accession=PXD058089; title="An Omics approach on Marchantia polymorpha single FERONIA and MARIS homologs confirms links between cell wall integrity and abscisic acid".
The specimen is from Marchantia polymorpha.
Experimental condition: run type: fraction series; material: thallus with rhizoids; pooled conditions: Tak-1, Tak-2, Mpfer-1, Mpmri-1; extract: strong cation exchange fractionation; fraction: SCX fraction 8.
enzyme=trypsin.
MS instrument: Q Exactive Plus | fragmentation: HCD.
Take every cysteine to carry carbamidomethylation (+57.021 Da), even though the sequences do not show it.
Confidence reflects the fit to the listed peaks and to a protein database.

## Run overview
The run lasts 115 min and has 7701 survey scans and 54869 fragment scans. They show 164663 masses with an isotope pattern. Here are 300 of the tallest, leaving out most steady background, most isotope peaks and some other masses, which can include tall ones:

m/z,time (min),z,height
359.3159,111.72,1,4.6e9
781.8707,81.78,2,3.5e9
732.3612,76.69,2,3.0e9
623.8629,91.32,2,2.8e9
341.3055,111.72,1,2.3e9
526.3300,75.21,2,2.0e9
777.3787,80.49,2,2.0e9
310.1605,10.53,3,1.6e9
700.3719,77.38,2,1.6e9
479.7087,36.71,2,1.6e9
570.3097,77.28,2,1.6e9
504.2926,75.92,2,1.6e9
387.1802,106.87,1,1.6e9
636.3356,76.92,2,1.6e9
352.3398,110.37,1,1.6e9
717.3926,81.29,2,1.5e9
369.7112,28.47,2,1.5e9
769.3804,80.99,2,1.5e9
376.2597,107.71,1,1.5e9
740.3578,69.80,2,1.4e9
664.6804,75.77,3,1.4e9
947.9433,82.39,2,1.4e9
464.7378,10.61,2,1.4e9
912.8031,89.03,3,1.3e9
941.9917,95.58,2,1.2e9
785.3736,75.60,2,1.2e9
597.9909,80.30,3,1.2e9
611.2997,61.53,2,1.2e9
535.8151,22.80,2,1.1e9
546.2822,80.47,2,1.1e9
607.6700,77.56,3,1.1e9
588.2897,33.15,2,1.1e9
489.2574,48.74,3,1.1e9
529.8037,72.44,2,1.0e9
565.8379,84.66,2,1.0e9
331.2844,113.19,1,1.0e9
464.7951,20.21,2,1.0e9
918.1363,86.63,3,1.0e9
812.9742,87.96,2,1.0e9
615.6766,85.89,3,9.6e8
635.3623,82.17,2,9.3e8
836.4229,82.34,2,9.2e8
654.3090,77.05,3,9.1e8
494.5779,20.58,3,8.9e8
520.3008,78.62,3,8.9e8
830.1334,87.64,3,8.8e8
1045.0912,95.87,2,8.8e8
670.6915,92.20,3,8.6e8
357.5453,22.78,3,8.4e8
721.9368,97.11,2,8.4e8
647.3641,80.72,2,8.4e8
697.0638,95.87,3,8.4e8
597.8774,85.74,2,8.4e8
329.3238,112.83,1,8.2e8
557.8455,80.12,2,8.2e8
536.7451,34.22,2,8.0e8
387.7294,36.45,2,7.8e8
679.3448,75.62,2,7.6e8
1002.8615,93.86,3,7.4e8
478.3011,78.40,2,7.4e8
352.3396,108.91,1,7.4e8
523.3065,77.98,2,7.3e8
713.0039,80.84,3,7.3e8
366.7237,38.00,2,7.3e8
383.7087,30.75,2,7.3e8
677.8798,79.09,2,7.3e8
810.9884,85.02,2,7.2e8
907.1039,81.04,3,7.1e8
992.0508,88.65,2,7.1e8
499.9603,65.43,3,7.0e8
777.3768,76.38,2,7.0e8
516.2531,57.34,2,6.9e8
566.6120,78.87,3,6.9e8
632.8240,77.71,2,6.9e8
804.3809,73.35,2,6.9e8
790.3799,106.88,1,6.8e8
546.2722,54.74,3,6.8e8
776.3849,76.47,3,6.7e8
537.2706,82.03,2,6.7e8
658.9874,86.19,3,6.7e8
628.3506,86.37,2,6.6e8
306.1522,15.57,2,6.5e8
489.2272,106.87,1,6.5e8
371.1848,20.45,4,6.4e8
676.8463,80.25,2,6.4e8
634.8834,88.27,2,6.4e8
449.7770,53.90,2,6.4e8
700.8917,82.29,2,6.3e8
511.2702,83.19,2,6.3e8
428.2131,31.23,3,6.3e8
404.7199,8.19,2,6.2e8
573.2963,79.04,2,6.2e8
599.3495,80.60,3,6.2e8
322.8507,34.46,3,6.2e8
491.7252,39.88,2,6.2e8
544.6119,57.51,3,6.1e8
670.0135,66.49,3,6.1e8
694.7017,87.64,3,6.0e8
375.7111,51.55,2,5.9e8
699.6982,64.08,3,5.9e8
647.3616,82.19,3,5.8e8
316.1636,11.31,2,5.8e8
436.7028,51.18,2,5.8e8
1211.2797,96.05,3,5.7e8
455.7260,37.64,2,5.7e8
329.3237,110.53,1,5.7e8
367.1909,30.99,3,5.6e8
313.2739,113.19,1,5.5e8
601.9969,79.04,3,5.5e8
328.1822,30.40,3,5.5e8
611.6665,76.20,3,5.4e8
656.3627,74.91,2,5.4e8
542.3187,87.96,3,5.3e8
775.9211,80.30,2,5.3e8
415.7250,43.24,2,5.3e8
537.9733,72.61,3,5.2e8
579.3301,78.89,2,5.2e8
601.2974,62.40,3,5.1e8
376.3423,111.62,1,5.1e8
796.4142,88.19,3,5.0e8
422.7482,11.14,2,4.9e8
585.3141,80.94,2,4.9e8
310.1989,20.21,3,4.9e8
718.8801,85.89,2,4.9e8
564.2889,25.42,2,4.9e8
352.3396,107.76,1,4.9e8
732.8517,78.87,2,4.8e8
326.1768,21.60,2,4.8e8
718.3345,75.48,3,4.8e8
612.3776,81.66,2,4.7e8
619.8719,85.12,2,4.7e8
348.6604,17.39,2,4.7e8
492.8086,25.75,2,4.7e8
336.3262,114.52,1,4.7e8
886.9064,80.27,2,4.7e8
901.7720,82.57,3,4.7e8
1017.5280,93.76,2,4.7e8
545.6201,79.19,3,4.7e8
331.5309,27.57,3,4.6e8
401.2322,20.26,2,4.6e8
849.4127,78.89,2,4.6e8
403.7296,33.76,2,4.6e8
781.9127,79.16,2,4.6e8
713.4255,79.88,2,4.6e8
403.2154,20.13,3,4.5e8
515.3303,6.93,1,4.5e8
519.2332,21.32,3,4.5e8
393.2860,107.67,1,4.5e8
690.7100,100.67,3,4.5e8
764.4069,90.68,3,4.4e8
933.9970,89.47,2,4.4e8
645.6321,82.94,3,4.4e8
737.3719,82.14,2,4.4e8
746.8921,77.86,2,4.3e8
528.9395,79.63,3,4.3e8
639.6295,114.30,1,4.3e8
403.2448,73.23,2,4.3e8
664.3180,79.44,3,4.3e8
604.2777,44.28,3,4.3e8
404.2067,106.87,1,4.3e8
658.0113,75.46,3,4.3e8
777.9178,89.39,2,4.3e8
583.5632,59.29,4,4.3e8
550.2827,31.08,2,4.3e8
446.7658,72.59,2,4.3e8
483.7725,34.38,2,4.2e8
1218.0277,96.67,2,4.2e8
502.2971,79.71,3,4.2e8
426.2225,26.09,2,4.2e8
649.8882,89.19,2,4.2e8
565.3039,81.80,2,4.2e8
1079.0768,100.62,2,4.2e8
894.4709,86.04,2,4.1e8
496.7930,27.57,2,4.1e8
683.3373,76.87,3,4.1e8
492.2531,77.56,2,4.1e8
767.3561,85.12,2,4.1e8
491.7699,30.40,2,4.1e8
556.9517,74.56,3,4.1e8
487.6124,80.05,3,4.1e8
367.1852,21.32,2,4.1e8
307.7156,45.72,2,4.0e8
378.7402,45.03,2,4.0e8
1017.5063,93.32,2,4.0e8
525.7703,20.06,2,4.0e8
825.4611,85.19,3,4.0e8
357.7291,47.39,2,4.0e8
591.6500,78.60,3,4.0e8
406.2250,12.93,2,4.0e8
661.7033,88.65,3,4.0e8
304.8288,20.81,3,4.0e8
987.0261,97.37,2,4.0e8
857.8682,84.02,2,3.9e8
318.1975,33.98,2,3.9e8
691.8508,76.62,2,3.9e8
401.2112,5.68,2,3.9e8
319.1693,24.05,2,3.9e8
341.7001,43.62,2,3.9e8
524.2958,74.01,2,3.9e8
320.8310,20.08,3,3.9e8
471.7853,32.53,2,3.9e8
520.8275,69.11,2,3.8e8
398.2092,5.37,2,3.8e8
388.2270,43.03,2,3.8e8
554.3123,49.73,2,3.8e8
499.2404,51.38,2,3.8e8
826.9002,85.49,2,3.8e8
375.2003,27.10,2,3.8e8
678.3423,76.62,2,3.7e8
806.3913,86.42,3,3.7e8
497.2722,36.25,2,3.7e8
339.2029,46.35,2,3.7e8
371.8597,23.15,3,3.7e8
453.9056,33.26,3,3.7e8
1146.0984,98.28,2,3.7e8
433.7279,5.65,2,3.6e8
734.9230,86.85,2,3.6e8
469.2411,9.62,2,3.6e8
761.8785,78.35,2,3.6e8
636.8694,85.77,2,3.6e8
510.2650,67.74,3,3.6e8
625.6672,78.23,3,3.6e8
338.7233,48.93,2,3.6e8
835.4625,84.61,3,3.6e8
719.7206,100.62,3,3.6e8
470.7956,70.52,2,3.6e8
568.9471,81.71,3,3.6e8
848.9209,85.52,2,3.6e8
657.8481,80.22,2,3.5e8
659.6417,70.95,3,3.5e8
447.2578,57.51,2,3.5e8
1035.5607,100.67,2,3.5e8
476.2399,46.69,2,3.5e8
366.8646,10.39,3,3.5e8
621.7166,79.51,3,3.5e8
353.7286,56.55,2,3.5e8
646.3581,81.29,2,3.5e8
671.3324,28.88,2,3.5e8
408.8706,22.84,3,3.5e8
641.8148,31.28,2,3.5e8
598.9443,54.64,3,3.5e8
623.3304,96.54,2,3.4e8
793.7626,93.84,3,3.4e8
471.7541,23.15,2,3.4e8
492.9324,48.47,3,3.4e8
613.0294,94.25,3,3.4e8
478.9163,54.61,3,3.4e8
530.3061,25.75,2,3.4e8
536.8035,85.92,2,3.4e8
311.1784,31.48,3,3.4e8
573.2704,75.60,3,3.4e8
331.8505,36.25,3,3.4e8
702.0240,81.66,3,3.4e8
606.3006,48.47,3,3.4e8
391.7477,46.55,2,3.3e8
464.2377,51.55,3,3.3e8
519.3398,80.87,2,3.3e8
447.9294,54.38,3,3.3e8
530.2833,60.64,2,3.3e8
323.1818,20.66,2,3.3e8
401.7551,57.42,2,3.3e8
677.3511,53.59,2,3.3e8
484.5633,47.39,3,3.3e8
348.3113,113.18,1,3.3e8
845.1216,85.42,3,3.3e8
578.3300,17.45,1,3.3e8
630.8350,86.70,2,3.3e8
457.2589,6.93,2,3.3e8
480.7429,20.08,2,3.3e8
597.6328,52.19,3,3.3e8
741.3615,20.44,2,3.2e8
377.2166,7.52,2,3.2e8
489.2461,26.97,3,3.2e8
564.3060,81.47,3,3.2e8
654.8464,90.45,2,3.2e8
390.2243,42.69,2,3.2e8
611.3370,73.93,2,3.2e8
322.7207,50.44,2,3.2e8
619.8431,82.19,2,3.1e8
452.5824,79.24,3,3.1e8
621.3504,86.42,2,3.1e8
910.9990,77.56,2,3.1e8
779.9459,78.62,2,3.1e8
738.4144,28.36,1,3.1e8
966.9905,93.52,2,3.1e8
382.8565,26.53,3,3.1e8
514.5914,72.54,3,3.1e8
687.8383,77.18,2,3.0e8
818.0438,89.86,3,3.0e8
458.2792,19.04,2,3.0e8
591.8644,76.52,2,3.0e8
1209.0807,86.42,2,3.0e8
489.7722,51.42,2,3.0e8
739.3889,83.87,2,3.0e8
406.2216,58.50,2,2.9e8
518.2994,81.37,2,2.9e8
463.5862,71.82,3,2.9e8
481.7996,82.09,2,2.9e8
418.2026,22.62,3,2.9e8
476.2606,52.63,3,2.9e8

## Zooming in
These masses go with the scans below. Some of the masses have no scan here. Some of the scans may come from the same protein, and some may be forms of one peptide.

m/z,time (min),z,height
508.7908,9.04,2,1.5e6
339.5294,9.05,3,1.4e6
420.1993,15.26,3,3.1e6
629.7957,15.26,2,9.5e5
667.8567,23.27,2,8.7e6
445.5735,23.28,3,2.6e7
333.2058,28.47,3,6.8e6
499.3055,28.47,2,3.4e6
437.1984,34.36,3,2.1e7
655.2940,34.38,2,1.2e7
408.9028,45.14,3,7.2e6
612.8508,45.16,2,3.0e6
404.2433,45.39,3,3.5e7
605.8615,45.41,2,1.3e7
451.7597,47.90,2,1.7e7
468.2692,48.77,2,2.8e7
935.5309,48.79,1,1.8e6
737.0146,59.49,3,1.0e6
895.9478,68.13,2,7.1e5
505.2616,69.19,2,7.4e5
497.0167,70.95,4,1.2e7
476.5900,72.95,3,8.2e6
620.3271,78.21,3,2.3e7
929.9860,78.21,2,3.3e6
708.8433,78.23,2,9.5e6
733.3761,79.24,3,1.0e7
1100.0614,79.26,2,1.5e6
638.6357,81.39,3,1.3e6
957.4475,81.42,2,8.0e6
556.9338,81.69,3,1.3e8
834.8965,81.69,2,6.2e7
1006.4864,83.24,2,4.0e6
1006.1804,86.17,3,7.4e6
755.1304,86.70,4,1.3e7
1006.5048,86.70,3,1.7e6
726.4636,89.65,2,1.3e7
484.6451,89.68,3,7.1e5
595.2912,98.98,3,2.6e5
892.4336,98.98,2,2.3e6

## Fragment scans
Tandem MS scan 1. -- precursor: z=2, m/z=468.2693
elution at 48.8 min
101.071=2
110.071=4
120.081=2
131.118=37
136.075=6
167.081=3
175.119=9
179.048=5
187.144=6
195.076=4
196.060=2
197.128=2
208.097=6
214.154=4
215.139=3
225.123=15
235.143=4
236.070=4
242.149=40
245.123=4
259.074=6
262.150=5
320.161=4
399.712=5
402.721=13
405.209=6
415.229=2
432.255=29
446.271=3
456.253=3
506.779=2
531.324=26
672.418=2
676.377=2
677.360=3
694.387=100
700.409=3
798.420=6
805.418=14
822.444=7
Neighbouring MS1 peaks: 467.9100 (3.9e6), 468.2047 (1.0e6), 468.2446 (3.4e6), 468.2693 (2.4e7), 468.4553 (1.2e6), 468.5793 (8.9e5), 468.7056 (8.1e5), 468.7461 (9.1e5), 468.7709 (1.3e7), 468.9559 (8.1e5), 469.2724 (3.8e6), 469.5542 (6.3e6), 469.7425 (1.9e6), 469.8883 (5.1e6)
Peptide call: LQYVGISR
Confidence: 0.99
From: Glutaredoxin domain-containing protein (AXG93_773s1130, A0A176WA22)
Peak identities: 101.071 [imm. Q], 136.075 [imm. Y], 175.119 [y1], 214.154 [a2], 225.123 [b2-NH3], 242.149 [b2], 245.123 [y2-NH3], 262.150 [y2], 320.161 [int. YVG], 402.721 [y7-H2O^2+], 405.209 [b3], 415.229 [y4-NH3], 432.255 [y4], 531.324 [y5], 676.377 [y6-H2O], 677.360 [y6-NH3], 694.387 [y6], 805.418 [y7-NH3], 822.444 [y7]

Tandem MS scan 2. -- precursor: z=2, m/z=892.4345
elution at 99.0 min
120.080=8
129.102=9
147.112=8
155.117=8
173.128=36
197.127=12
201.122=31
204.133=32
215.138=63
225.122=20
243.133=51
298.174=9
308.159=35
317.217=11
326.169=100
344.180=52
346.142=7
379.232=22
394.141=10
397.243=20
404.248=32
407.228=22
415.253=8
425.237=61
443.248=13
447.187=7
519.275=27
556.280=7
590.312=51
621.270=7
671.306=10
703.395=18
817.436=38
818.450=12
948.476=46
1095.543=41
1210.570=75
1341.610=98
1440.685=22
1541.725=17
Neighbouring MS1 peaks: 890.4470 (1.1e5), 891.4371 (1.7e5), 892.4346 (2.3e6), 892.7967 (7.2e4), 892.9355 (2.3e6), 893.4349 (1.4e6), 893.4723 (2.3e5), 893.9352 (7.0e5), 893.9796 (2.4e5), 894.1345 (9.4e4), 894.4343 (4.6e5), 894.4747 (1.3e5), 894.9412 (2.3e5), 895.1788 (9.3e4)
Peptide call: ELTVMDFMNIADSLGK
Confidence: 0.99
From: CBS domain-containing protein (AXG93_59s1100, A0A176W4Y9)
Peak identities: 120.080 [imm. F], 129.102 [y1-H2O], 147.112 [y1], 173.128 [int. TV-CO], 201.122 [int. TV], 204.133 [y2], 215.138 [a2], 225.122 [b2-H2O], 243.133 [b2], 317.217 [y3], 326.169 [b3-H2O], 344.180 [b3], 346.142 [int. VMD], 394.141 [int. MDF], 404.248 [y4], 415.253 [a4], 425.237 [b4-H2O], 443.248 [b4], 447.187 [int. TVMD], 519.275 [y5], 556.280 [b5-H2O], 590.312 [y6], 671.306 [y12^2+], 703.395 [y7], 817.436 [y8], 948.476 [y9], 1095.543 [y10], 1210.570 [y11], 1341.610 [y12], 1440.685 [y13], 1541.725 [y14]

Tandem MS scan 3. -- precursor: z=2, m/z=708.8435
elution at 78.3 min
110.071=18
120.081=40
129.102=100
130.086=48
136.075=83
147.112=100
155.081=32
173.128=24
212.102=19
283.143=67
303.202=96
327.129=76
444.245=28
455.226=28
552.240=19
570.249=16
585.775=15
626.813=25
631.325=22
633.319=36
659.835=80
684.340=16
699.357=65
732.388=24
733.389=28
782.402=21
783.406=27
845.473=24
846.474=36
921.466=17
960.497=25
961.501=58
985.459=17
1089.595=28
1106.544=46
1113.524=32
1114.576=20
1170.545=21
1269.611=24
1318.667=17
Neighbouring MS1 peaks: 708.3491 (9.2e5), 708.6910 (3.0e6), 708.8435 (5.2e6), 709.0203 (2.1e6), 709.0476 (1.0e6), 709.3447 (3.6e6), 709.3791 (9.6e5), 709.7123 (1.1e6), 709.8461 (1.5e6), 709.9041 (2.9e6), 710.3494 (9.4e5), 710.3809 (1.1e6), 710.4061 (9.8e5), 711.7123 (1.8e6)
Peptide call: YFGGAFQDAIEAK
Confidence: 0.85
Lower-ranked matches: PNDKDGVSAEGAGAK selected as M+1, 0.05
From: CBS domain-containing protein (AXG93_59s1100, A0A176W4Y9)
Peak identities, taking the likeliest candidate: 120.081 [imm. F], 129.102 [y1-H2O], 130.086 [y1-NH3], 136.075 [imm. Y], 147.112 [y1], 283.143 [a2], 921.466 [y8], 1106.544 [y11]

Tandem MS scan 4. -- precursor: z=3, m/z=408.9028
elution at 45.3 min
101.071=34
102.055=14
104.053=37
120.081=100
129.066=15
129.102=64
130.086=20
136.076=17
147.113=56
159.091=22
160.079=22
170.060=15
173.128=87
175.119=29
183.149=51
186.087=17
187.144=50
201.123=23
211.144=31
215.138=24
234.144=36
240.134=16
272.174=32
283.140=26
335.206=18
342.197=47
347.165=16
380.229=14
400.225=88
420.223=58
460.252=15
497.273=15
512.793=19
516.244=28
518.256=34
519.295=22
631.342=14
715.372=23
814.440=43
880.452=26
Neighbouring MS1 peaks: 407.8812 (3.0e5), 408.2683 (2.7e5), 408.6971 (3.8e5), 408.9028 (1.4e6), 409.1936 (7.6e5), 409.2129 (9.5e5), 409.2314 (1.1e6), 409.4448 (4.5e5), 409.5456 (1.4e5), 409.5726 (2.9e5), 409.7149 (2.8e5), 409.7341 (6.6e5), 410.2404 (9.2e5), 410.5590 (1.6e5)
Peptide call: SIPIVEADKPR
Confidence: 0.99
From: CBS domain-containing protein (AXG93_59s1100, A0A176W4Y9)
Peak identities: 102.055 [imm. E], 173.128 [a2], 175.119 [y1], 201.123 [b2], 272.174 [y2], 342.197 [y9^3+], 512.793 [y9^2+], 715.372 [y6], 814.440 [y7]

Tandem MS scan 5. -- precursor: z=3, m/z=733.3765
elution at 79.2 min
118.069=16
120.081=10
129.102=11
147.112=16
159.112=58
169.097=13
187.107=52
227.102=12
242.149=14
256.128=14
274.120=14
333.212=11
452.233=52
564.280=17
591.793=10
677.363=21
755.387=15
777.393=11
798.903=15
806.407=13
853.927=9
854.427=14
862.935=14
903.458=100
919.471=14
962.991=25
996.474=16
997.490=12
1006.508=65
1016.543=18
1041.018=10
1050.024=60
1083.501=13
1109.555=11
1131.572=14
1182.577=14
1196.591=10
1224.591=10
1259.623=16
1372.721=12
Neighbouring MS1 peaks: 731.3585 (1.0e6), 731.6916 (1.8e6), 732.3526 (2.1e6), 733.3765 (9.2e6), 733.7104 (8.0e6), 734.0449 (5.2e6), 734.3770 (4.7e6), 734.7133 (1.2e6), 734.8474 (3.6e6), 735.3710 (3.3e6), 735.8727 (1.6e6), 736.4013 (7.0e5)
Peptide call: VSSSIQSHLQDLPELCASVK
Confidence: 0.99
From: Glutaredoxin domain-containing protein (AXG93_773s1130, A0A176WA22)
Peak identities: 129.102 [y1-H2O], 147.112 [y1], 159.112 [a2], 169.097 [b2-H2O], 187.107 [b2], 227.102 [int. PE], 242.149 [int. IQ], 256.128 [b3-H2O], 274.120 [int. LC], 333.212 [y3], 452.233 [y8^2+], 564.280 [y5], 591.793 [b11^2+], 677.363 [y6], 755.387 [y13^2+], 798.903 [y14^2+], 806.407 [y7], 853.927 [y15-H2O^2+], 854.427 [y15-NH3^2+], 862.935 [y15^2+], 903.458 [y8], 919.471 [y16^2+], 962.991 [y17^2+], 1006.508 [y18^2+], 1016.543 [y9], 1041.018 [y19-H2O^2+], 1050.024 [y19^2+], 1131.572 [y10], 1182.577 [b11], 1259.623 [y11], 1372.721 [y12]

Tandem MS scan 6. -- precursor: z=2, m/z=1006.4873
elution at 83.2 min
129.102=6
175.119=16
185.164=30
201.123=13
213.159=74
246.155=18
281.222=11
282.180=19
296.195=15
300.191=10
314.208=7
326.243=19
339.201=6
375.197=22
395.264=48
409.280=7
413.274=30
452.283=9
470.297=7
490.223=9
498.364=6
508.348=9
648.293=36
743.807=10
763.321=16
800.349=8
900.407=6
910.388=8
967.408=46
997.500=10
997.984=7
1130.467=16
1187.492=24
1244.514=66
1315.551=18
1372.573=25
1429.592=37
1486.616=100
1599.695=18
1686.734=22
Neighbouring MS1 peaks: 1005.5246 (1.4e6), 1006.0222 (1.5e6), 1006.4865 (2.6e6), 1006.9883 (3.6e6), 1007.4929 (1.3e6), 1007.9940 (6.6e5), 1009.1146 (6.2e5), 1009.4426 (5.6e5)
Peptide call: VLLSLGGGAGGYGFDSADEAR
Confidence: 0.99
From: a variant or close relative of chitinase (AXG93_269s1010, A0A176W2Z9)
Peak identities: 175.119 [y1], 185.164 [a2], 201.123 [int. LS], 213.159 [b2], 246.155 [y2], 296.195 [int. LLS-H2O], 314.208 [int. LLS], 326.243 [b3], 375.197 [y3], 395.264 [b4-H2O], 413.274 [b4], 490.223 [y4], 508.348 [b5-H2O], 648.293 [y6], 743.807 [y16^2+], 763.321 [y7], 800.349 [y17^2+], 900.407 [y19^2+], 910.388 [y8], 967.408 [y9], 1130.467 [y10], 1187.492 [y11], 1244.514 [y12], 1315.551 [y13], 1372.573 [y14], 1429.592 [y15], 1486.616 [y16], 1599.695 [y17], 1686.734 [y18]

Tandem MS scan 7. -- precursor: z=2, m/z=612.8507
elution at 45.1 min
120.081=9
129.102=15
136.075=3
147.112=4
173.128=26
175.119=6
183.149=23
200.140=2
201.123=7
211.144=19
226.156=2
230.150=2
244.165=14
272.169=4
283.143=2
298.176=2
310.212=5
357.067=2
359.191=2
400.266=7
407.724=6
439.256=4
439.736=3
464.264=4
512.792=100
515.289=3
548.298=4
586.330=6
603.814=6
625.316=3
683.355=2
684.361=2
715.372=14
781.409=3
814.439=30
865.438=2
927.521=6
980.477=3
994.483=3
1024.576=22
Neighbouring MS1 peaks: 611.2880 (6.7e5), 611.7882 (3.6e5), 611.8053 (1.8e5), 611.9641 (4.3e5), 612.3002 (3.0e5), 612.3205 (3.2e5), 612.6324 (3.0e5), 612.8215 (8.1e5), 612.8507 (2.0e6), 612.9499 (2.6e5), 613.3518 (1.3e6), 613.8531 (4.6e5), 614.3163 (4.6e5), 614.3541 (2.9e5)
Same neutral mass as scan 4, at another charge and at about the same time. Recurring here: that scan's b2, y1, y2, y6, y7 and y9^2+.
Peptide call: SIPIVEADKPR
Confidence: 0.99
From: CBS domain-containing protein (AXG93_59s1100, A0A176W4Y9)
Peak identities: 173.128 [a2], 175.119 [y1], 183.149 [int. IP-CO], 201.123 [b2], 211.144 [int. IP], 226.156 [int. KP], 272.169 [y2], 298.176 [b3], 310.212 [int. PIV], 400.266 [y3], 407.724 [y7^2+], 439.256 [int. PIVE], 464.264 [y8^2+], 512.792 [y9^2+], 515.289 [y4], 586.330 [y5], 625.316 [int. PIVEAD], 715.372 [y6], 814.439 [y7], 927.521 [y8], 1024.576 [y9]

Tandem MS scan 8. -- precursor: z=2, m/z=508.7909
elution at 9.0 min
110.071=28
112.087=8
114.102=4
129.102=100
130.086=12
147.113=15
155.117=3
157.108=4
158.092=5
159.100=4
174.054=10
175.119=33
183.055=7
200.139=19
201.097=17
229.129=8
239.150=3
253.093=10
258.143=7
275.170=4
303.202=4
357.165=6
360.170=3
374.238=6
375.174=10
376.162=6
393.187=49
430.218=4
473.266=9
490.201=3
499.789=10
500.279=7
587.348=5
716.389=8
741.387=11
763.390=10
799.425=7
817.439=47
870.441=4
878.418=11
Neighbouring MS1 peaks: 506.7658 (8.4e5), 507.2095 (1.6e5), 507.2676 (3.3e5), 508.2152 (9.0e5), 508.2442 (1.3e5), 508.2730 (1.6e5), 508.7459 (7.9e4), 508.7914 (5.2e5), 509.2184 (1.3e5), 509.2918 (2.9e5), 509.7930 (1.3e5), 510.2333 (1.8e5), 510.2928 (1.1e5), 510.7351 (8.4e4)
Peptide call: AKTENVAGVK
Confidence: 0.99
From: V-type proton ATPase subunit D (Mp_3g08620, A0AAF6AYR2)
Peak identities: 129.102 [y1-H2O], 130.086 [y1-NH3], 147.113 [y1], 200.139 [b2], 303.202 [y3], 374.238 [y4], 473.266 [y9^2+], 499.789 [precursor-H2O^2+], 500.279 [precursor-NH3^2+], 587.348 [y6], 716.389 [y7], 799.425 [y8-H2O], 817.439 [y8]

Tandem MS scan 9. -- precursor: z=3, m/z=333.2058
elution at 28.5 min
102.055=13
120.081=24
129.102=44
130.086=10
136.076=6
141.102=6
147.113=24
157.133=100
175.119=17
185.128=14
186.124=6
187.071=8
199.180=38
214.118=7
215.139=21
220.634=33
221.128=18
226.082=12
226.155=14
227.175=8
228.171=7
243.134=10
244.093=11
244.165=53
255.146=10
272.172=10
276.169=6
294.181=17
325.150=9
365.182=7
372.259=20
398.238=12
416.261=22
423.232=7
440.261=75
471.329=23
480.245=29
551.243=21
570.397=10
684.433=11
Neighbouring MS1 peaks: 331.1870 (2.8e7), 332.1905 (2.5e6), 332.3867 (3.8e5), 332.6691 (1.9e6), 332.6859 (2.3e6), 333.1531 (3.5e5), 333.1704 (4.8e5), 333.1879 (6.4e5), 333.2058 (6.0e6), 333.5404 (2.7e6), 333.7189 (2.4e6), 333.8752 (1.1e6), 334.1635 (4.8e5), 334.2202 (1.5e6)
Peptide call: ALENVVKPK
Confidence: 0.99
From: V-type proton ATPase subunit D (Mp_3g08620, A0AAF6AYR2)
Peak identities: 102.055 [imm. E], 129.102 [y1-H2O], 130.086 [y1-NH3], 147.113 [y1], 157.133 [a2], 185.128 [b2], 226.155 [y2-H2O], 244.165 [y2], 372.259 [y3], 398.238 [y7-H2O^2+], 471.329 [y4], 570.397 [y5], 684.433 [y6]

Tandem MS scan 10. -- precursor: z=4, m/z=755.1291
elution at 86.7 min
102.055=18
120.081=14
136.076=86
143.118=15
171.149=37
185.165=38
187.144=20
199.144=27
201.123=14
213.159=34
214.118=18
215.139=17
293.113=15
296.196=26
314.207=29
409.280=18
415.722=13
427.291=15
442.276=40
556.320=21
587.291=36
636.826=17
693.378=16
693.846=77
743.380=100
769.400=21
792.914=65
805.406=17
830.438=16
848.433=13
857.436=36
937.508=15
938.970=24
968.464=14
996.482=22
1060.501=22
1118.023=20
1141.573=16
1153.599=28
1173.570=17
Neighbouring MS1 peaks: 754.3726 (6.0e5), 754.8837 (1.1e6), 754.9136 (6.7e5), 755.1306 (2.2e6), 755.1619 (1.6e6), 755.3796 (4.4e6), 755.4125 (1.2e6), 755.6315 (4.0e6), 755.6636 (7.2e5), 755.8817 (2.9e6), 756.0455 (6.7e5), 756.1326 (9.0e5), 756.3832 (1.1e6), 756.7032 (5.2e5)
Peptide call: VLTILNEN(deam)GADYEVVNVLDDHHNPGLR
Confidence: 0.90
From: Glutaredoxin domain-containing protein (AXG93_773s1130, A0A176WA22)
Peak identities: 102.055 [imm. E], 136.076 [imm. Y], 171.149 [int. VV-CO], 185.165 [a2], 187.144 [int. LT-CO], 199.144 [int. VV], 213.159 [b2], 214.118 [int. VN], 215.139 [int. LT], 293.113 [int. YE], 296.196 [b3-H2O], 314.207 [b3], 409.280 [b4-H2O], 415.722 [y7^2+], 427.291 [b4], 442.276 [y4], 556.320 [y5], 587.291 [y10^2+], 636.826 [y11^2+], 693.378 [y6], 693.846 [y12^2+], 743.380 [y13^2+], 792.914 [y14^2+], 830.438 [y7], 848.433 [y15-H2O^2+], 857.436 [y15^2+], 938.970 [y16^2+], 996.482 [y17^2+], 1118.023 [y20^2+], 1141.573 [b11], 1173.570 [y10]

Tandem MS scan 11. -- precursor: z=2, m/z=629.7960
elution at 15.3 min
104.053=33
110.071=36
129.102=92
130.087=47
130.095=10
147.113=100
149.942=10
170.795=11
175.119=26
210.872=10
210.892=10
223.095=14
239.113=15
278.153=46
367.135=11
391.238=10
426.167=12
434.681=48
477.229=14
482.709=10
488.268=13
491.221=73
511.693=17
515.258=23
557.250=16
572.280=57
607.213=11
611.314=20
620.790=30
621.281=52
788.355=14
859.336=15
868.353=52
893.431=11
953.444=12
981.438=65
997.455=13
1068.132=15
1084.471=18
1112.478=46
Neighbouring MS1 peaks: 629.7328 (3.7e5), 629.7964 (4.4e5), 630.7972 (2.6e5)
Peptide call: DNHSREELMK
Confidence: 0.90
From: CBS domain-containing protein (AXG93_59s1100, A0A176W4Y9)
Peak identities: 104.053 [imm. M], 110.071 [imm. H], 129.102 [y1-H2O], 130.087 [y1-NH3], 147.113 [y1], 278.153 [y2], 367.135 [b3], 391.238 [y3], 426.167 [b7-NH3^2+], 434.681 [b7^2+], 482.709 [b8-NH3^2+], 491.221 [b8^2+], 515.258 [y8^2+], 572.280 [y9^2+], 620.790 [precursor-H2O^2+], 621.281 [precursor-NH3^2+], 868.353 [b7], 953.444 [a8], 981.438 [b8], 1112.478 [b9]

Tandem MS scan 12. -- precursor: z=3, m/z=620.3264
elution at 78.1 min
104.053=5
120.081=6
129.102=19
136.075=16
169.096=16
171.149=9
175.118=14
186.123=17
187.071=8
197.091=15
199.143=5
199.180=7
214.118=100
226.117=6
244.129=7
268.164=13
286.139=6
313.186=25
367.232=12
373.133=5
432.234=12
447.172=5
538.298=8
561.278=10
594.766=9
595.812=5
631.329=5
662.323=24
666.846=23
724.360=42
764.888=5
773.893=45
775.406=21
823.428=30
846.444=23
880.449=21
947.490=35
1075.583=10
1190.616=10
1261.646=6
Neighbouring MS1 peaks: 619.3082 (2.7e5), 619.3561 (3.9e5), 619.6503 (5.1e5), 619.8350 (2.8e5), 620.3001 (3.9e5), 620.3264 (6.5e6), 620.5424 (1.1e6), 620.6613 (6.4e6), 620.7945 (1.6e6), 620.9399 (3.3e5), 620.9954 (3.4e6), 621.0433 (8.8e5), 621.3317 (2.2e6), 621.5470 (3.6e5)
Peptide call: VNVVDAADKTALTEAWR
Confidence: 0.99
From: Glutaredoxin domain-containing protein (AXG93_773s1130, A0A176WA22)
Peak identities: 171.149 [int. VV-CO], 175.118 [y1], 186.123 [a2], 187.071 [int. DA], 197.091 [b2-NH3], 199.143 [int. VV], 214.118 [b2], 244.129 [int. DK], 286.139 [int. VDA], 313.186 [b3], 373.133 [int. DAAD], 432.234 [y3], 538.298 [y9^2+], 561.278 [y4], 595.812 [y10^2+], 631.329 [y11^2+], 662.323 [y5], 666.846 [y12^2+], 724.360 [y13^2+], 764.888 [y14-H2O^2+], 773.893 [y14^2+], 775.406 [y6], 823.428 [y15^2+], 846.444 [y7], 880.449 [y16^2+], 947.490 [y8], 1075.583 [y9], 1190.616 [y10], 1261.646 [y11]

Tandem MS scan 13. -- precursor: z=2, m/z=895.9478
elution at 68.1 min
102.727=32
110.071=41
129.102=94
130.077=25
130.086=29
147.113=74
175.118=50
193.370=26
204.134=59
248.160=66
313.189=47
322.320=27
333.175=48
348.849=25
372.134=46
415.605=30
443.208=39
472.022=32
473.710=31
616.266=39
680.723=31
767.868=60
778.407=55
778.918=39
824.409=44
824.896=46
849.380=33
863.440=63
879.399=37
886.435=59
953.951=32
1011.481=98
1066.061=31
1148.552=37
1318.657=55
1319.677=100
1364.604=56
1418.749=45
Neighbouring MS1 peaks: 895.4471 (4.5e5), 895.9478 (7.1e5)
Peptide call: unknown

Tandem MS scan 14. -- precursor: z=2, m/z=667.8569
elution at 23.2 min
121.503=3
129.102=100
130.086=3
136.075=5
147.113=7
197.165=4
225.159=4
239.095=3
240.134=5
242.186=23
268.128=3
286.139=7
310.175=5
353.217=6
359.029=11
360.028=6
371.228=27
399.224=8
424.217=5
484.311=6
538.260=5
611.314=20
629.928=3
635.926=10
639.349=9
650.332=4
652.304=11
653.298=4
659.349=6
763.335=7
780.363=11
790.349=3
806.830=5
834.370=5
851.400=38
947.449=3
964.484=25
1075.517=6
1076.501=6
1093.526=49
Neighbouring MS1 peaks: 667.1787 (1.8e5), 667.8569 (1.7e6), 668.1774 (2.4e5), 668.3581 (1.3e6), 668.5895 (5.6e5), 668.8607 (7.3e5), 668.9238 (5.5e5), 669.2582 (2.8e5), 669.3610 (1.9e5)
Peptide call: LKEIAQNNNYK
Confidence: 0.99
From: chitinase (AXG93_269s1010, A0A176W2Z9)
Peak identities: 129.102 [y1-H2O], 130.086 [y1-NH3], 136.075 [imm. Y], 147.113 [y1], 225.159 [b2-NH3], 242.186 [b2], 310.175 [y2], 353.217 [b3-H2O], 371.228 [b3], 399.224 [b7^2+], 424.217 [y3], 484.311 [b4], 538.260 [y4], 611.314 [y10^2+], 652.304 [y5], 763.335 [y6-NH3], 780.363 [y6], 834.370 [y7-NH3], 851.400 [y7], 947.449 [y8-NH3], 964.484 [y8], 1075.517 [y9-H2O], 1076.501 [y9-NH3], 1093.526 [y9]

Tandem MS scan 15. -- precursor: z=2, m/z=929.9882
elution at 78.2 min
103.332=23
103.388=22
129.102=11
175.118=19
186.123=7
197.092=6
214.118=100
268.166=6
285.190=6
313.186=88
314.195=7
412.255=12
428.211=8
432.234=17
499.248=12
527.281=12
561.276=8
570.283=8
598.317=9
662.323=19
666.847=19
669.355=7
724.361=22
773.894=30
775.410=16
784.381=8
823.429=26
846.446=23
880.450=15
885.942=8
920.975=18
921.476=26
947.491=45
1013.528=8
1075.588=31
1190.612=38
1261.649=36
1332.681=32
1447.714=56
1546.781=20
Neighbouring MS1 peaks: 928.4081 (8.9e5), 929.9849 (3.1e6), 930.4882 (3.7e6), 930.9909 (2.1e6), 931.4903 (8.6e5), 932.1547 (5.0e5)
The same neutral mass as scan 12, in a different charge state and at about the same time. Shared peaks include that scan's y9, y10, y11, y12^2+, y13^2+, y14^2+, y15^2+ and y16^2+.
Peptide call: VNVVDAADKTALTEAWR
Confidence: 0.99
From: Glutaredoxin domain-containing protein (AXG93_773s1130, A0A176WA22)
Peak identities: 175.118 [y1], 186.123 [a2], 197.092 [b2-NH3], 214.118 [b2], 285.190 [a3], 313.186 [b3], 412.255 [b4], 428.211 [int. NVVD], 432.234 [y3], 527.281 [b5], 561.276 [y4], 598.317 [b6], 662.323 [y5], 666.847 [y12^2+], 669.355 [b7], 724.361 [y13^2+], 773.894 [y14^2+], 775.410 [y6], 784.381 [b8], 823.429 [y15^2+], 846.446 [y7], 880.450 [y16^2+], 920.975 [precursor-H2O^2+], 921.476 [precursor-NH3^2+], 947.491 [y8], 1013.528 [b10], 1075.588 [y9], 1190.612 [y10], 1261.649 [y11], 1332.681 [y12], 1447.714 [y13], 1546.781 [y14]

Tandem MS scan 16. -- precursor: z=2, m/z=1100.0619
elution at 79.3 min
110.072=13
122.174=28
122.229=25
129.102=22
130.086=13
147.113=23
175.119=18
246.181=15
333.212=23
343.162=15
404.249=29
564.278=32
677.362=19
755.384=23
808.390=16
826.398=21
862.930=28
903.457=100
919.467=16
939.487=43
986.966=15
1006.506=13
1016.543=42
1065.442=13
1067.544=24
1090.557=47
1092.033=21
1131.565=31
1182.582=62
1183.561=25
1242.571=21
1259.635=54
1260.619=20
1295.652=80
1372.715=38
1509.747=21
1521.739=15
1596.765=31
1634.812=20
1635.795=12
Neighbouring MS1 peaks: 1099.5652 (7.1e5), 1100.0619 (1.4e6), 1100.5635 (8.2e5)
Peptide call: VSSSIQSHLQDLPELCASVK selected as M+1
Confidence: 0.99
From: Glutaredoxin domain-containing protein (AXG93_773s1130, A0A176WA22)
Peak identities: 110.072 [imm. H], 129.102 [y1-H2O], 130.086 [y1-NH3], 147.113 [y1], 246.181 [y2], 333.212 [y3], 343.162 [b4-H2O], 404.249 [y4], 564.278 [y5], 677.362 [y6], 755.384 [y13^2+], 808.390 [b8-H2O], 826.398 [b8], 862.930 [y15^2+], 903.457 [y8], 919.467 [y16^2+], 939.487 [b9], 1006.506 [y18^2+], 1016.543 [y9], 1067.544 [b10], 1090.557 [precursor-H2O^2+], 1131.565 [y10], 1182.582 [b11], 1259.635 [y11], 1295.652 [b12], 1372.715 [y12], 1509.747 [y13], 1521.739 [b14], 1634.812 [b15]

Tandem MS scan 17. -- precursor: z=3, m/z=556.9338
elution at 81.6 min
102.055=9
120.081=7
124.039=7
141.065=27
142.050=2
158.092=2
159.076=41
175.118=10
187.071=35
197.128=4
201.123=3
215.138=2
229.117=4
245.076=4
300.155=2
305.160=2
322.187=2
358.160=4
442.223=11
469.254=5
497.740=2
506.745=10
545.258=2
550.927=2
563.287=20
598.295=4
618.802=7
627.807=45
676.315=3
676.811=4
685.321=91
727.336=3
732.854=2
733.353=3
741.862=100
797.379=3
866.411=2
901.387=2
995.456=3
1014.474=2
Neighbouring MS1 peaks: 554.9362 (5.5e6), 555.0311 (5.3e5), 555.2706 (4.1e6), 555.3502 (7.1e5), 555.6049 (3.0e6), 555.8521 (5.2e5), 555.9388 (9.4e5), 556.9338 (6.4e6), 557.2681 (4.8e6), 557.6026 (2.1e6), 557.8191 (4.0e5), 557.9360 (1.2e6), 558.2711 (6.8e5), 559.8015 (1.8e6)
Peptide call: GELDELEREEFFR
Confidence: 0.99
From: V-type proton ATPase subunit D (Mp_3g08620, A0AAF6AYR2)
Peak identities: 102.055 [imm. E], 120.081 [imm. F], 158.092 [y1-NH3], 159.076 [a2], 175.118 [y1], 187.071 [b2], 201.123 [int. LD-CO], 229.117 [int. LD], 245.076 [int. DE], 300.155 [b3], 305.160 [y2-NH3], 322.187 [y2], 358.160 [int. ELD], 442.223 [y6^2+], 469.254 [y3], 497.740 [y7-H2O^2+], 506.745 [y7^2+], 550.927 [precursor-H2O^3+], 563.287 [y8^2+], 598.295 [y4], 618.802 [y9-H2O^2+], 627.807 [y9^2+], 676.315 [y10-H2O^2+], 676.811 [y10-NH3^2+], 685.321 [y10^2+], 727.336 [y5], 732.854 [y11-H2O^2+], 733.353 [y11-NH3^2+], 741.862 [y11^2+], 797.379 [y12-H2O^2+], 866.411 [y6-NH3], 995.456 [y7-NH3]

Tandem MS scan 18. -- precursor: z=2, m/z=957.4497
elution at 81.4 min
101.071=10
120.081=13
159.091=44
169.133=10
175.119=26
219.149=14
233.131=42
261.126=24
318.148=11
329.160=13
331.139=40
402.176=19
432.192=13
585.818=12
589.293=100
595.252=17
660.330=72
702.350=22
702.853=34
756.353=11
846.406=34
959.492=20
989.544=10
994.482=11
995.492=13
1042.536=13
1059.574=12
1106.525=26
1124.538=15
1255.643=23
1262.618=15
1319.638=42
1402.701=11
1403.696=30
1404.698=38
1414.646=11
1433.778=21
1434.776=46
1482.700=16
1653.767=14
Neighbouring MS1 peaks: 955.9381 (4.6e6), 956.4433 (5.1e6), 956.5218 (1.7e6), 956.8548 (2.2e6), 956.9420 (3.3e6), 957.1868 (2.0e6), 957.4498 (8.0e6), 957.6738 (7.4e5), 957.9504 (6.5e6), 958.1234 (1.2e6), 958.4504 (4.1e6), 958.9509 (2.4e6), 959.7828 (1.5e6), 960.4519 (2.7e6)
Peptide call: M(ox)IGNYGGVM(ox)LWAPTTDR
Confidence: 0.99
From: chitinase (AXG93_269s1010, A0A176W2Z9)
Peak identities: 159.091 [imm. W], 175.119 [y1], 233.131 [a2], 261.126 [b2], 318.148 [b3], 432.192 [b4], 589.293 [y5], 595.252 [b5], 660.330 [y6], 846.406 [y7], 959.492 [y8], 1042.536 [y9-CH4SO], 1106.525 [y9], 1255.643 [y12-CH4SO], 1262.618 [y11], 1319.638 [y12], 1482.700 [y13], 1653.767 [y15]

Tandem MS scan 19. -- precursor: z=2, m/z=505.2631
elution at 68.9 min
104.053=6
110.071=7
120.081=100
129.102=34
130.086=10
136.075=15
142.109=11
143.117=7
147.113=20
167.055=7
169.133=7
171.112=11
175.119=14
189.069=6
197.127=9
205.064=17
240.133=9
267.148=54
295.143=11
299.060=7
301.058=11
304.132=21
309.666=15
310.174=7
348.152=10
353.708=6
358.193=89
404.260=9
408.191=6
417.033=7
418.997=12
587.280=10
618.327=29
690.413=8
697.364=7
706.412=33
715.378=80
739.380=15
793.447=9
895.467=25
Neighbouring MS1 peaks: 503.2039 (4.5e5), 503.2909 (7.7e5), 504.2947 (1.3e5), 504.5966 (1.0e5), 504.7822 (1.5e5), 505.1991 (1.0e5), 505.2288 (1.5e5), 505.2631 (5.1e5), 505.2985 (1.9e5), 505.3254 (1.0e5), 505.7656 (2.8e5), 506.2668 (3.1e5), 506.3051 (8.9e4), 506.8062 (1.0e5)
Peptide call: FFPPLTCK
Confidence: 0.70
From: CBS domain-containing protein (AXG93_59s1100, A0A176W4Y9), if the peptide is right
Peak identities: 120.081 [imm. F], 129.102 [y1-H2O], 130.086 [y1-NH3], 147.113 [y1], 267.148 [a2], 295.143 [b2], 309.666 [y5^2+], 358.193 [y6^2+], 408.191 [y3], 618.327 [y5], 697.364 [y6-H2O], 715.378 [y6]

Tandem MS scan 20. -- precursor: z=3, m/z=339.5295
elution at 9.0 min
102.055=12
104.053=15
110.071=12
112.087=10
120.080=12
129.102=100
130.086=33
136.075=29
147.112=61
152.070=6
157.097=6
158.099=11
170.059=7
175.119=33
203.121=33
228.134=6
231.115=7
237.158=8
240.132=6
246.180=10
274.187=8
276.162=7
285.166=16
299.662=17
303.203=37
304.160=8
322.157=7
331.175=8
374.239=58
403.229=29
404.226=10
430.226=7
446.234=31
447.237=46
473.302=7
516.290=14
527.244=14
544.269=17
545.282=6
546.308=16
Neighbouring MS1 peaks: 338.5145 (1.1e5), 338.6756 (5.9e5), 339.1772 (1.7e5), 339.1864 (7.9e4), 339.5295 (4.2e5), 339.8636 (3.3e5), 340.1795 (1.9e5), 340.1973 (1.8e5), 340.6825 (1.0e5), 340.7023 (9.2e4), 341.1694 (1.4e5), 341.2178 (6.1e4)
The same neutral mass as scan 8, at another charge and at about the same time. Shared peaks include scan 8's y1, y3 and y4.
Peptide call: AKTENVAGVK
Confidence: 0.99
From: V-type proton ATPase subunit D (Mp_3g08620, A0AAF6AYR2)
Peak identities: 102.055 [imm. E], 129.102 [y1-H2O], 130.086 [y1-NH3], 147.112 [y1], 228.134 [int. VAG], 237.158 [y5^2+], 246.180 [y2], 303.203 [y3], 374.239 [y4], 430.226 [b4], 473.302 [y5], 527.244 [b5-NH3], 544.269 [b5]

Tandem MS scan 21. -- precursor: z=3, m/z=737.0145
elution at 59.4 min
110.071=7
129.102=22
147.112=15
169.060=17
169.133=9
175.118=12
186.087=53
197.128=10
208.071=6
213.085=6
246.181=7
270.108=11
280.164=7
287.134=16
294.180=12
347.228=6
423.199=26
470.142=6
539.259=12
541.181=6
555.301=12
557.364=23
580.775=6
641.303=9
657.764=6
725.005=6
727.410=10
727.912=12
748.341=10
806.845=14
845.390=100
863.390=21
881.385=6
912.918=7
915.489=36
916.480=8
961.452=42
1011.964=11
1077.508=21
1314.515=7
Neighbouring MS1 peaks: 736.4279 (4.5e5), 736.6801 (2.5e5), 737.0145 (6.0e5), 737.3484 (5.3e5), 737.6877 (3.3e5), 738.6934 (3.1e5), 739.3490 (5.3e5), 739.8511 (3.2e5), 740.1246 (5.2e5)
Peptide call: GQTPVLNLAGHCDPPSGTCAR selected as M+1
Confidence: 0.90
From: chitinase (AXG93_269s1010, A0A176W2Z9)
Peak identities: 110.071 [imm. H], 169.060 [b2-NH3], 169.133 [int. PV-CO], 175.118 [y1], 186.087 [b2], 197.128 [int. PV], 213.085 [int. DP], 270.108 [b3-NH3], 287.134 [b3], 423.199 [y8^2+], 470.142 [int. GHCD], 641.303 [y18^3+], 657.764 [y12^2+], 748.341 [y7], 806.845 [y15^2+], 845.390 [y8], 863.390 [y16^2+], 912.918 [y17^2+], 961.452 [y18^2+], 1011.964 [y19^2+], 1314.515 [y12]

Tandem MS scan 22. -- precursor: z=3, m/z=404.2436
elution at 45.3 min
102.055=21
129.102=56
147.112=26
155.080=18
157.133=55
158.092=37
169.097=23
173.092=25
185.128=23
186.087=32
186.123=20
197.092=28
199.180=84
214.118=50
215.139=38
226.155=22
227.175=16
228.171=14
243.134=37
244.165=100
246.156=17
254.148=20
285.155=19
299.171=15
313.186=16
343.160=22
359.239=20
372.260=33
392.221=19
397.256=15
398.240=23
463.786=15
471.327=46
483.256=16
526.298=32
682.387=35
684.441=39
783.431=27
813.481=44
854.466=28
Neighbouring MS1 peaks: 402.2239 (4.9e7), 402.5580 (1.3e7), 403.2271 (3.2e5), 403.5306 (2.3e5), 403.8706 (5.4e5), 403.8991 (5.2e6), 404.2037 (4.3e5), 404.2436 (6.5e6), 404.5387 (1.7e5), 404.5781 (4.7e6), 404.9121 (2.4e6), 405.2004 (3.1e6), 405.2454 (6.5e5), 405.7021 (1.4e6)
Relative to scan 9, the neutral mass is about 213.11 Da heavier. Recurring here: that scan's y1, y2, y3, y4 and y6. Shifted by that mass: scan 9's b2 to 398.240 (b4 here).
Peptide call: VNALENVVKPK
Confidence: 0.99
From: V-type proton ATPase subunit D (Mp_3g08620, A0AAF6AYR2)
Peak identities: 102.055 [imm. E], 129.102 [y1-H2O], 147.112 [y1], 186.123 [a2], 197.092 [b2-NH3], 214.118 [b2], 226.155 [y2-H2O], 244.165 [y2], 285.155 [b3], 299.171 [int. NAL], 313.186 [int. NVV], 343.160 [int. ENV], 372.260 [y3], 398.240 [b4], 463.786 [y8^2+], 471.327 [y4], 684.441 [y6], 813.481 [y7]
Probable co-eluting peptide: IIEATGVEHLK, charge 3, m/z 403.90; its peaks: 227.175 [b2], 397.256 [y3], 526.298 [y4], 682.387 [y6], 783.431 [y7], 854.466 [y8]

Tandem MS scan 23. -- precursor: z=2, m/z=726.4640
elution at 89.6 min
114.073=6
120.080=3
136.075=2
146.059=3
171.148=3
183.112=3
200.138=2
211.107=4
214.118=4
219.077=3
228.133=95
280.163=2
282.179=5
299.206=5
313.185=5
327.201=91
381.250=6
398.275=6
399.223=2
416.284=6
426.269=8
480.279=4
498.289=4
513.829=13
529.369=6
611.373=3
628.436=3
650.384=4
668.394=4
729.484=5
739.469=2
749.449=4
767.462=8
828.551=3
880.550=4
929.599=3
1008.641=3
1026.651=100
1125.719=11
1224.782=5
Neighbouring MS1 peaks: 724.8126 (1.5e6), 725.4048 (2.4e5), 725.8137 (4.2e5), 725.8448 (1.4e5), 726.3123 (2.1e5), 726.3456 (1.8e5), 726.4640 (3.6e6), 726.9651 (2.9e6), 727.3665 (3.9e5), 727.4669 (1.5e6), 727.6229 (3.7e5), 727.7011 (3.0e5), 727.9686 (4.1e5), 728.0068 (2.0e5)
Peptide call: LNVVPTVTVLGVIK
Confidence: 0.99
From: V-type proton ATPase subunit D (Mp_3g08620, A0AAF6AYR2)
Peak identities: 200.138 [a2], 211.107 [b2-NH3], 214.118 [int. NV], 228.133 [b2], 299.206 [a3], 313.185 [int. NVV], 327.201 [b3], 398.275 [y4-H2O], 399.223 [int. PTVT], 416.284 [y4], 426.269 [b4], 498.289 [int. PTVTV], 513.829 [y10^2+], 529.369 [y5], 611.373 [int. PTVTVL], 628.436 [y6], 729.484 [y7], 828.551 [y8], 929.599 [y9], 1008.641 [y10-H2O], 1026.651 [y10], 1125.719 [y11], 1224.782 [y12]

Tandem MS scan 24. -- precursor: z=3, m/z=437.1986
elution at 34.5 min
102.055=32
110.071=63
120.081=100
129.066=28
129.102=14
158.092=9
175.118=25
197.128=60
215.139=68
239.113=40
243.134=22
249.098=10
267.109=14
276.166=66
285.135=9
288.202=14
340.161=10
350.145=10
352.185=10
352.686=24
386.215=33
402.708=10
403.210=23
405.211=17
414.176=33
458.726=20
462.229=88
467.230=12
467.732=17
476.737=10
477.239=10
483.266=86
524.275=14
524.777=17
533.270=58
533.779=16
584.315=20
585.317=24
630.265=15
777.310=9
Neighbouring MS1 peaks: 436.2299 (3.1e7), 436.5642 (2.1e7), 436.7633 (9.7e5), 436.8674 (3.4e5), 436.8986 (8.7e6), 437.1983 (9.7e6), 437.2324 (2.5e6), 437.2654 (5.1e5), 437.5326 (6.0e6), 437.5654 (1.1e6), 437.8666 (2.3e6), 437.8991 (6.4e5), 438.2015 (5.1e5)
Peptide call: FEHFSEAGETR
Confidence: 0.99
From: V-type proton ATPase subunit D (Mp_3g08620, A0AAF6AYR2)
Peak identities: 102.055 [imm. E], 110.071 [imm. H], 120.081 [imm. F], 129.066 [int. AG], 158.092 [y1-NH3], 175.118 [y1], 239.113 [int. EH-CO], 249.098 [int. EH-H2O], 267.109 [int. EH], 276.166 [y2], 285.135 [int. HF], 405.211 [y3], 414.176 [b3], 462.229 [y4], 533.270 [y5], 630.265 [b5-H2O]

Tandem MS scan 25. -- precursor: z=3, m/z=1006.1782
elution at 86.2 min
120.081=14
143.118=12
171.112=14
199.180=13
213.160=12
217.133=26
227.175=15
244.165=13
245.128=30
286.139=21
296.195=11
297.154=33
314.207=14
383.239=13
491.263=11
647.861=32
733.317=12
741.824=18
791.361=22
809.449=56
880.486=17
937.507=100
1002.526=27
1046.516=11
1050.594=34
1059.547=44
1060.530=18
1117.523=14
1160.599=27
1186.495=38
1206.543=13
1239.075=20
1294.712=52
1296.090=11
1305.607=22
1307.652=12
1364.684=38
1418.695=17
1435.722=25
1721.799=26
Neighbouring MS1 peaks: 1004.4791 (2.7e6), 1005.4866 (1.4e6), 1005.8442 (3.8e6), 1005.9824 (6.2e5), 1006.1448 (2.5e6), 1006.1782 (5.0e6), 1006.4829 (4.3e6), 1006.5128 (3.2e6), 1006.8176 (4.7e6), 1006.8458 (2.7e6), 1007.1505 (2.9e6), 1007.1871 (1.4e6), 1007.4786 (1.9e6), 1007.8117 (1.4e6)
Peptide call: AVDFAEGDKLCVISTDPFIGAPSEIHVK selected as M+1
Confidence: 0.90
From: Eukaryotic translation initiation factor 3 subunit I (AXG93_4022s1010, A0A176VZ51)
Peak identities: 120.081 [imm. F], 143.118 [a2], 171.112 [b2], 213.160 [int. VI], 217.133 [int. PF-CO], 245.128 [int. PF], 286.139 [b3], 383.239 [y3], 647.861 [y12^2+], 809.449 [y7], 880.486 [y8], 937.507 [y9], 1046.516 [b10], 1050.594 [y10], 1206.543 [b11], 1294.712 [y12], 1305.607 [b12], 1418.695 [b13], 1721.799 [b16]
Probable co-eluting peptide: GVMADLSHCNTPAQVAGFTGPTELAACLK, charge 3, m/z 1006.15; its peaks: 491.263 [y4], 1002.526 [y9], 1059.547 [y10], 1160.599 [y11], 1186.495 [b11], 1364.684 [y13], 1435.722 [y14]

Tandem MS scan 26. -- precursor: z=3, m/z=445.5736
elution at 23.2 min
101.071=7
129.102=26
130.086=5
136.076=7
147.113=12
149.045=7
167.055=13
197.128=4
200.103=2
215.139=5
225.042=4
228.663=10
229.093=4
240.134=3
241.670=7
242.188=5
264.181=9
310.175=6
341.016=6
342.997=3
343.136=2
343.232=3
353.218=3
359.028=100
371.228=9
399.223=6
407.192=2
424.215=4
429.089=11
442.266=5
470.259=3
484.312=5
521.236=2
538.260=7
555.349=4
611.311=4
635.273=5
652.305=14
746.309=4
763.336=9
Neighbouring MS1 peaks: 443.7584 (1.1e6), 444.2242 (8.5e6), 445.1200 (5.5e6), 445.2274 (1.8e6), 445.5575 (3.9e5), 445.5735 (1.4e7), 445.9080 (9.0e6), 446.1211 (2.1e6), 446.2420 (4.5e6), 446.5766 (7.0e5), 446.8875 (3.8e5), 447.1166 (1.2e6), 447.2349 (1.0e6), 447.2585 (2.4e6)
The same neutral mass as scan 14, at another charge and at about the same time. Recurring here: scan 14's b3, b4, y1, y2, y3, y4, y5 and y10^2+.
Peptide call: LKEIAQNNNYK
Confidence: 0.99
From: chitinase (AXG93_269s1010, A0A176W2Z9)
Peak identities: 101.071 [imm. Q], 129.102 [y1-H2O], 130.086 [y1-NH3], 136.076 [imm. Y], 147.113 [y1], 242.188 [b2], 310.175 [y2], 343.136 [int. NNN], 343.232 [a3], 353.218 [b3-H2O], 371.228 [b3], 407.192 [y3-NH3], 424.215 [y3], 442.266 [int. KEIA], 484.312 [b4], 521.236 [y4-NH3], 538.260 [y4], 555.349 [b5], 611.311 [y10^2+], 635.273 [y5-NH3], 652.305 [y5], 763.336 [y6-NH3]

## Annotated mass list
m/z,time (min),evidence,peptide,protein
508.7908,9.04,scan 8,AKTENVAGVK,V-type proton ATPase subunit D (A0AAF6AYR2)
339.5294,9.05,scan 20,AKTENVAGVK,V-type proton ATPase subunit D (A0AAF6AYR2)
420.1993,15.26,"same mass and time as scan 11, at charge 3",DNHSREELMK,CBS domain-containing protein (A0A176W4Y9)
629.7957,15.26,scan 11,DNHSREELMK,CBS domain-containing protein (A0A176W4Y9)
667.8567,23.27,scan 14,LKEIAQNNNYK,chitinase (A0A176W2Z9)
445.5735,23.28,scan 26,LKEIAQNNNYK,chitinase (A0A176W2Z9)
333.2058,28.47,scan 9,ALENVVKPK,V-type proton ATPase subunit D (A0AAF6AYR2)
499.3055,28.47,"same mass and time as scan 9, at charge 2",ALENVVKPK,V-type proton ATPase subunit D (A0AAF6AYR2)
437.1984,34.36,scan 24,FEHFSEAGETR,V-type proton ATPase subunit D (A0AAF6AYR2)
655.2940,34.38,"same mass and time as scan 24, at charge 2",FEHFSEAGETR,V-type proton ATPase subunit D (A0AAF6AYR2)
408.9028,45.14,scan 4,SIPIVEADKPR,CBS domain-containing protein (A0A176W4Y9)
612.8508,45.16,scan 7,SIPIVEADKPR,CBS domain-containing protein (A0A176W4Y9)
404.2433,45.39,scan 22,VNALENVVKPK,V-type proton ATPase subunit D (A0AAF6AYR2)
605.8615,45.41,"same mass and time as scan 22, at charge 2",VNALENVVKPK,V-type proton ATPase subunit D (A0AAF6AYR2)
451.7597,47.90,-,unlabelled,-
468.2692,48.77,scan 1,LQYVGISR,Glutaredoxin domain-containing protein (A0A176WA22)
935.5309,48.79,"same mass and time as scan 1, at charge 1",LQYVGISR,Glutaredoxin domain-containing protein (A0A176WA22)
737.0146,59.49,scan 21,GQTPVLNLAGHCDPPSGTCAR selected as M+1,chitinase (A0A176W2Z9)
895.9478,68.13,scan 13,unlabelled,-
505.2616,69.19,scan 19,FFPPLTCK (uncertain),"CBS domain-containing protein (A0A176W4Y9), if the peptide is right"
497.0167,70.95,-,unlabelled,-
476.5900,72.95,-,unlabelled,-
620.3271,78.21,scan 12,VNVVDAADKTALTEAWR,Glutaredoxin domain-containing protein (A0A176WA22)
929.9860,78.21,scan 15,VNVVDAADKTALTEAWR,Glutaredoxin domain-containing protein (A0A176WA22)
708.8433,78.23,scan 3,YFGGAFQDAIEAK,CBS domain-containing protein (A0A176W4Y9)
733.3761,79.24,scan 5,VSSSIQSHLQDLPELCASVK,Glutaredoxin domain-containing protein (A0A176WA22)
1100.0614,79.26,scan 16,VSSSIQSHLQDLPELCASVK selected as M+1,Glutaredoxin domain-containing protein (A0A176WA22)
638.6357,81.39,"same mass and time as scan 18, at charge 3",M(ox)IGNYGGVM(ox)LWAPTTDR,chitinase (A0A176W2Z9)
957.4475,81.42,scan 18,M(ox)IGNYGGVM(ox)LWAPTTDR,chitinase (A0A176W2Z9)
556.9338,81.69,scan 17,GELDELEREEFFR,V-type proton ATPase subunit D (A0AAF6AYR2)
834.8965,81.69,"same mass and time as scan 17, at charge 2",GELDELEREEFFR,V-type proton ATPase subunit D (A0AAF6AYR2)
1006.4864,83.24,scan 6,VLLSLGGGAGGYGFDSADEAR,a variant or close relative of chitinase (A0A176W2Z9)
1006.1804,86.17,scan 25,AVDFAEGDKLCVISTDPFIGAPSEIHVK selected as M+1,Eukaryotic translation initiation factor 3 subunit I (A0A176VZ51)
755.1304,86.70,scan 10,VLTILNEN(deam)GADYEVVNVLDDHHNPGLR,Glutaredoxin domain-containing protein (A0A176WA22)
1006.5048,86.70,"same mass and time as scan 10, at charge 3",VLTILNEN(deam)GADYEVVNVLDDHHNPGLR,Glutaredoxin domain-containing protein (A0A176WA22)
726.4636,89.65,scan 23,LNVVPTVTVLGVIK,V-type proton ATPase subunit D (A0AAF6AYR2)
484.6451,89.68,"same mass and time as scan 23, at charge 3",LNVVPTVTVLGVIK,V-type proton ATPase subunit D (A0AAF6AYR2)
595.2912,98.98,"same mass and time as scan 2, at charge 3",ELTVMDFMNIADSLGK,CBS domain-containing protein (A0A176W4Y9)
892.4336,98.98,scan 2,ELTVMDFMNIADSLGK,CBS domain-containing protein (A0A176W4Y9)

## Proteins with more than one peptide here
- Scans 1, 5, 10, 12, 15 and 16: 4 peptides of Glutaredoxin domain-containing protein (AXG93_773s1130, A0A176WA22). These scans cover residues 114-121, 123-159 and 241-267 of its 314 residues.
- Scans 2, 3, 4, 7 and 11: 4 peptides of CBS domain-containing protein (AXG93_59s1100, A0A176W4Y9). These scans cover residues 10-19, 243-253, 355-370 and 438-450 of its 451 residues. Scan 19 may belong here too.
- Scans 6, 14, 18, 21 and 26: 4 peptides of chitinase (AXG93_269s1010, A0A176W2Z9) or of its close relatives.
- Scans 8, 9, 17, 20, 22, 23 and 24: 6 peptides of V-type proton ATPase subunit D (Mp_3g08620, A0AAF6AYR2). These scans cover residues 8-21, 98-107, 111-121, 172-182 and 192-204 of its 293 residues.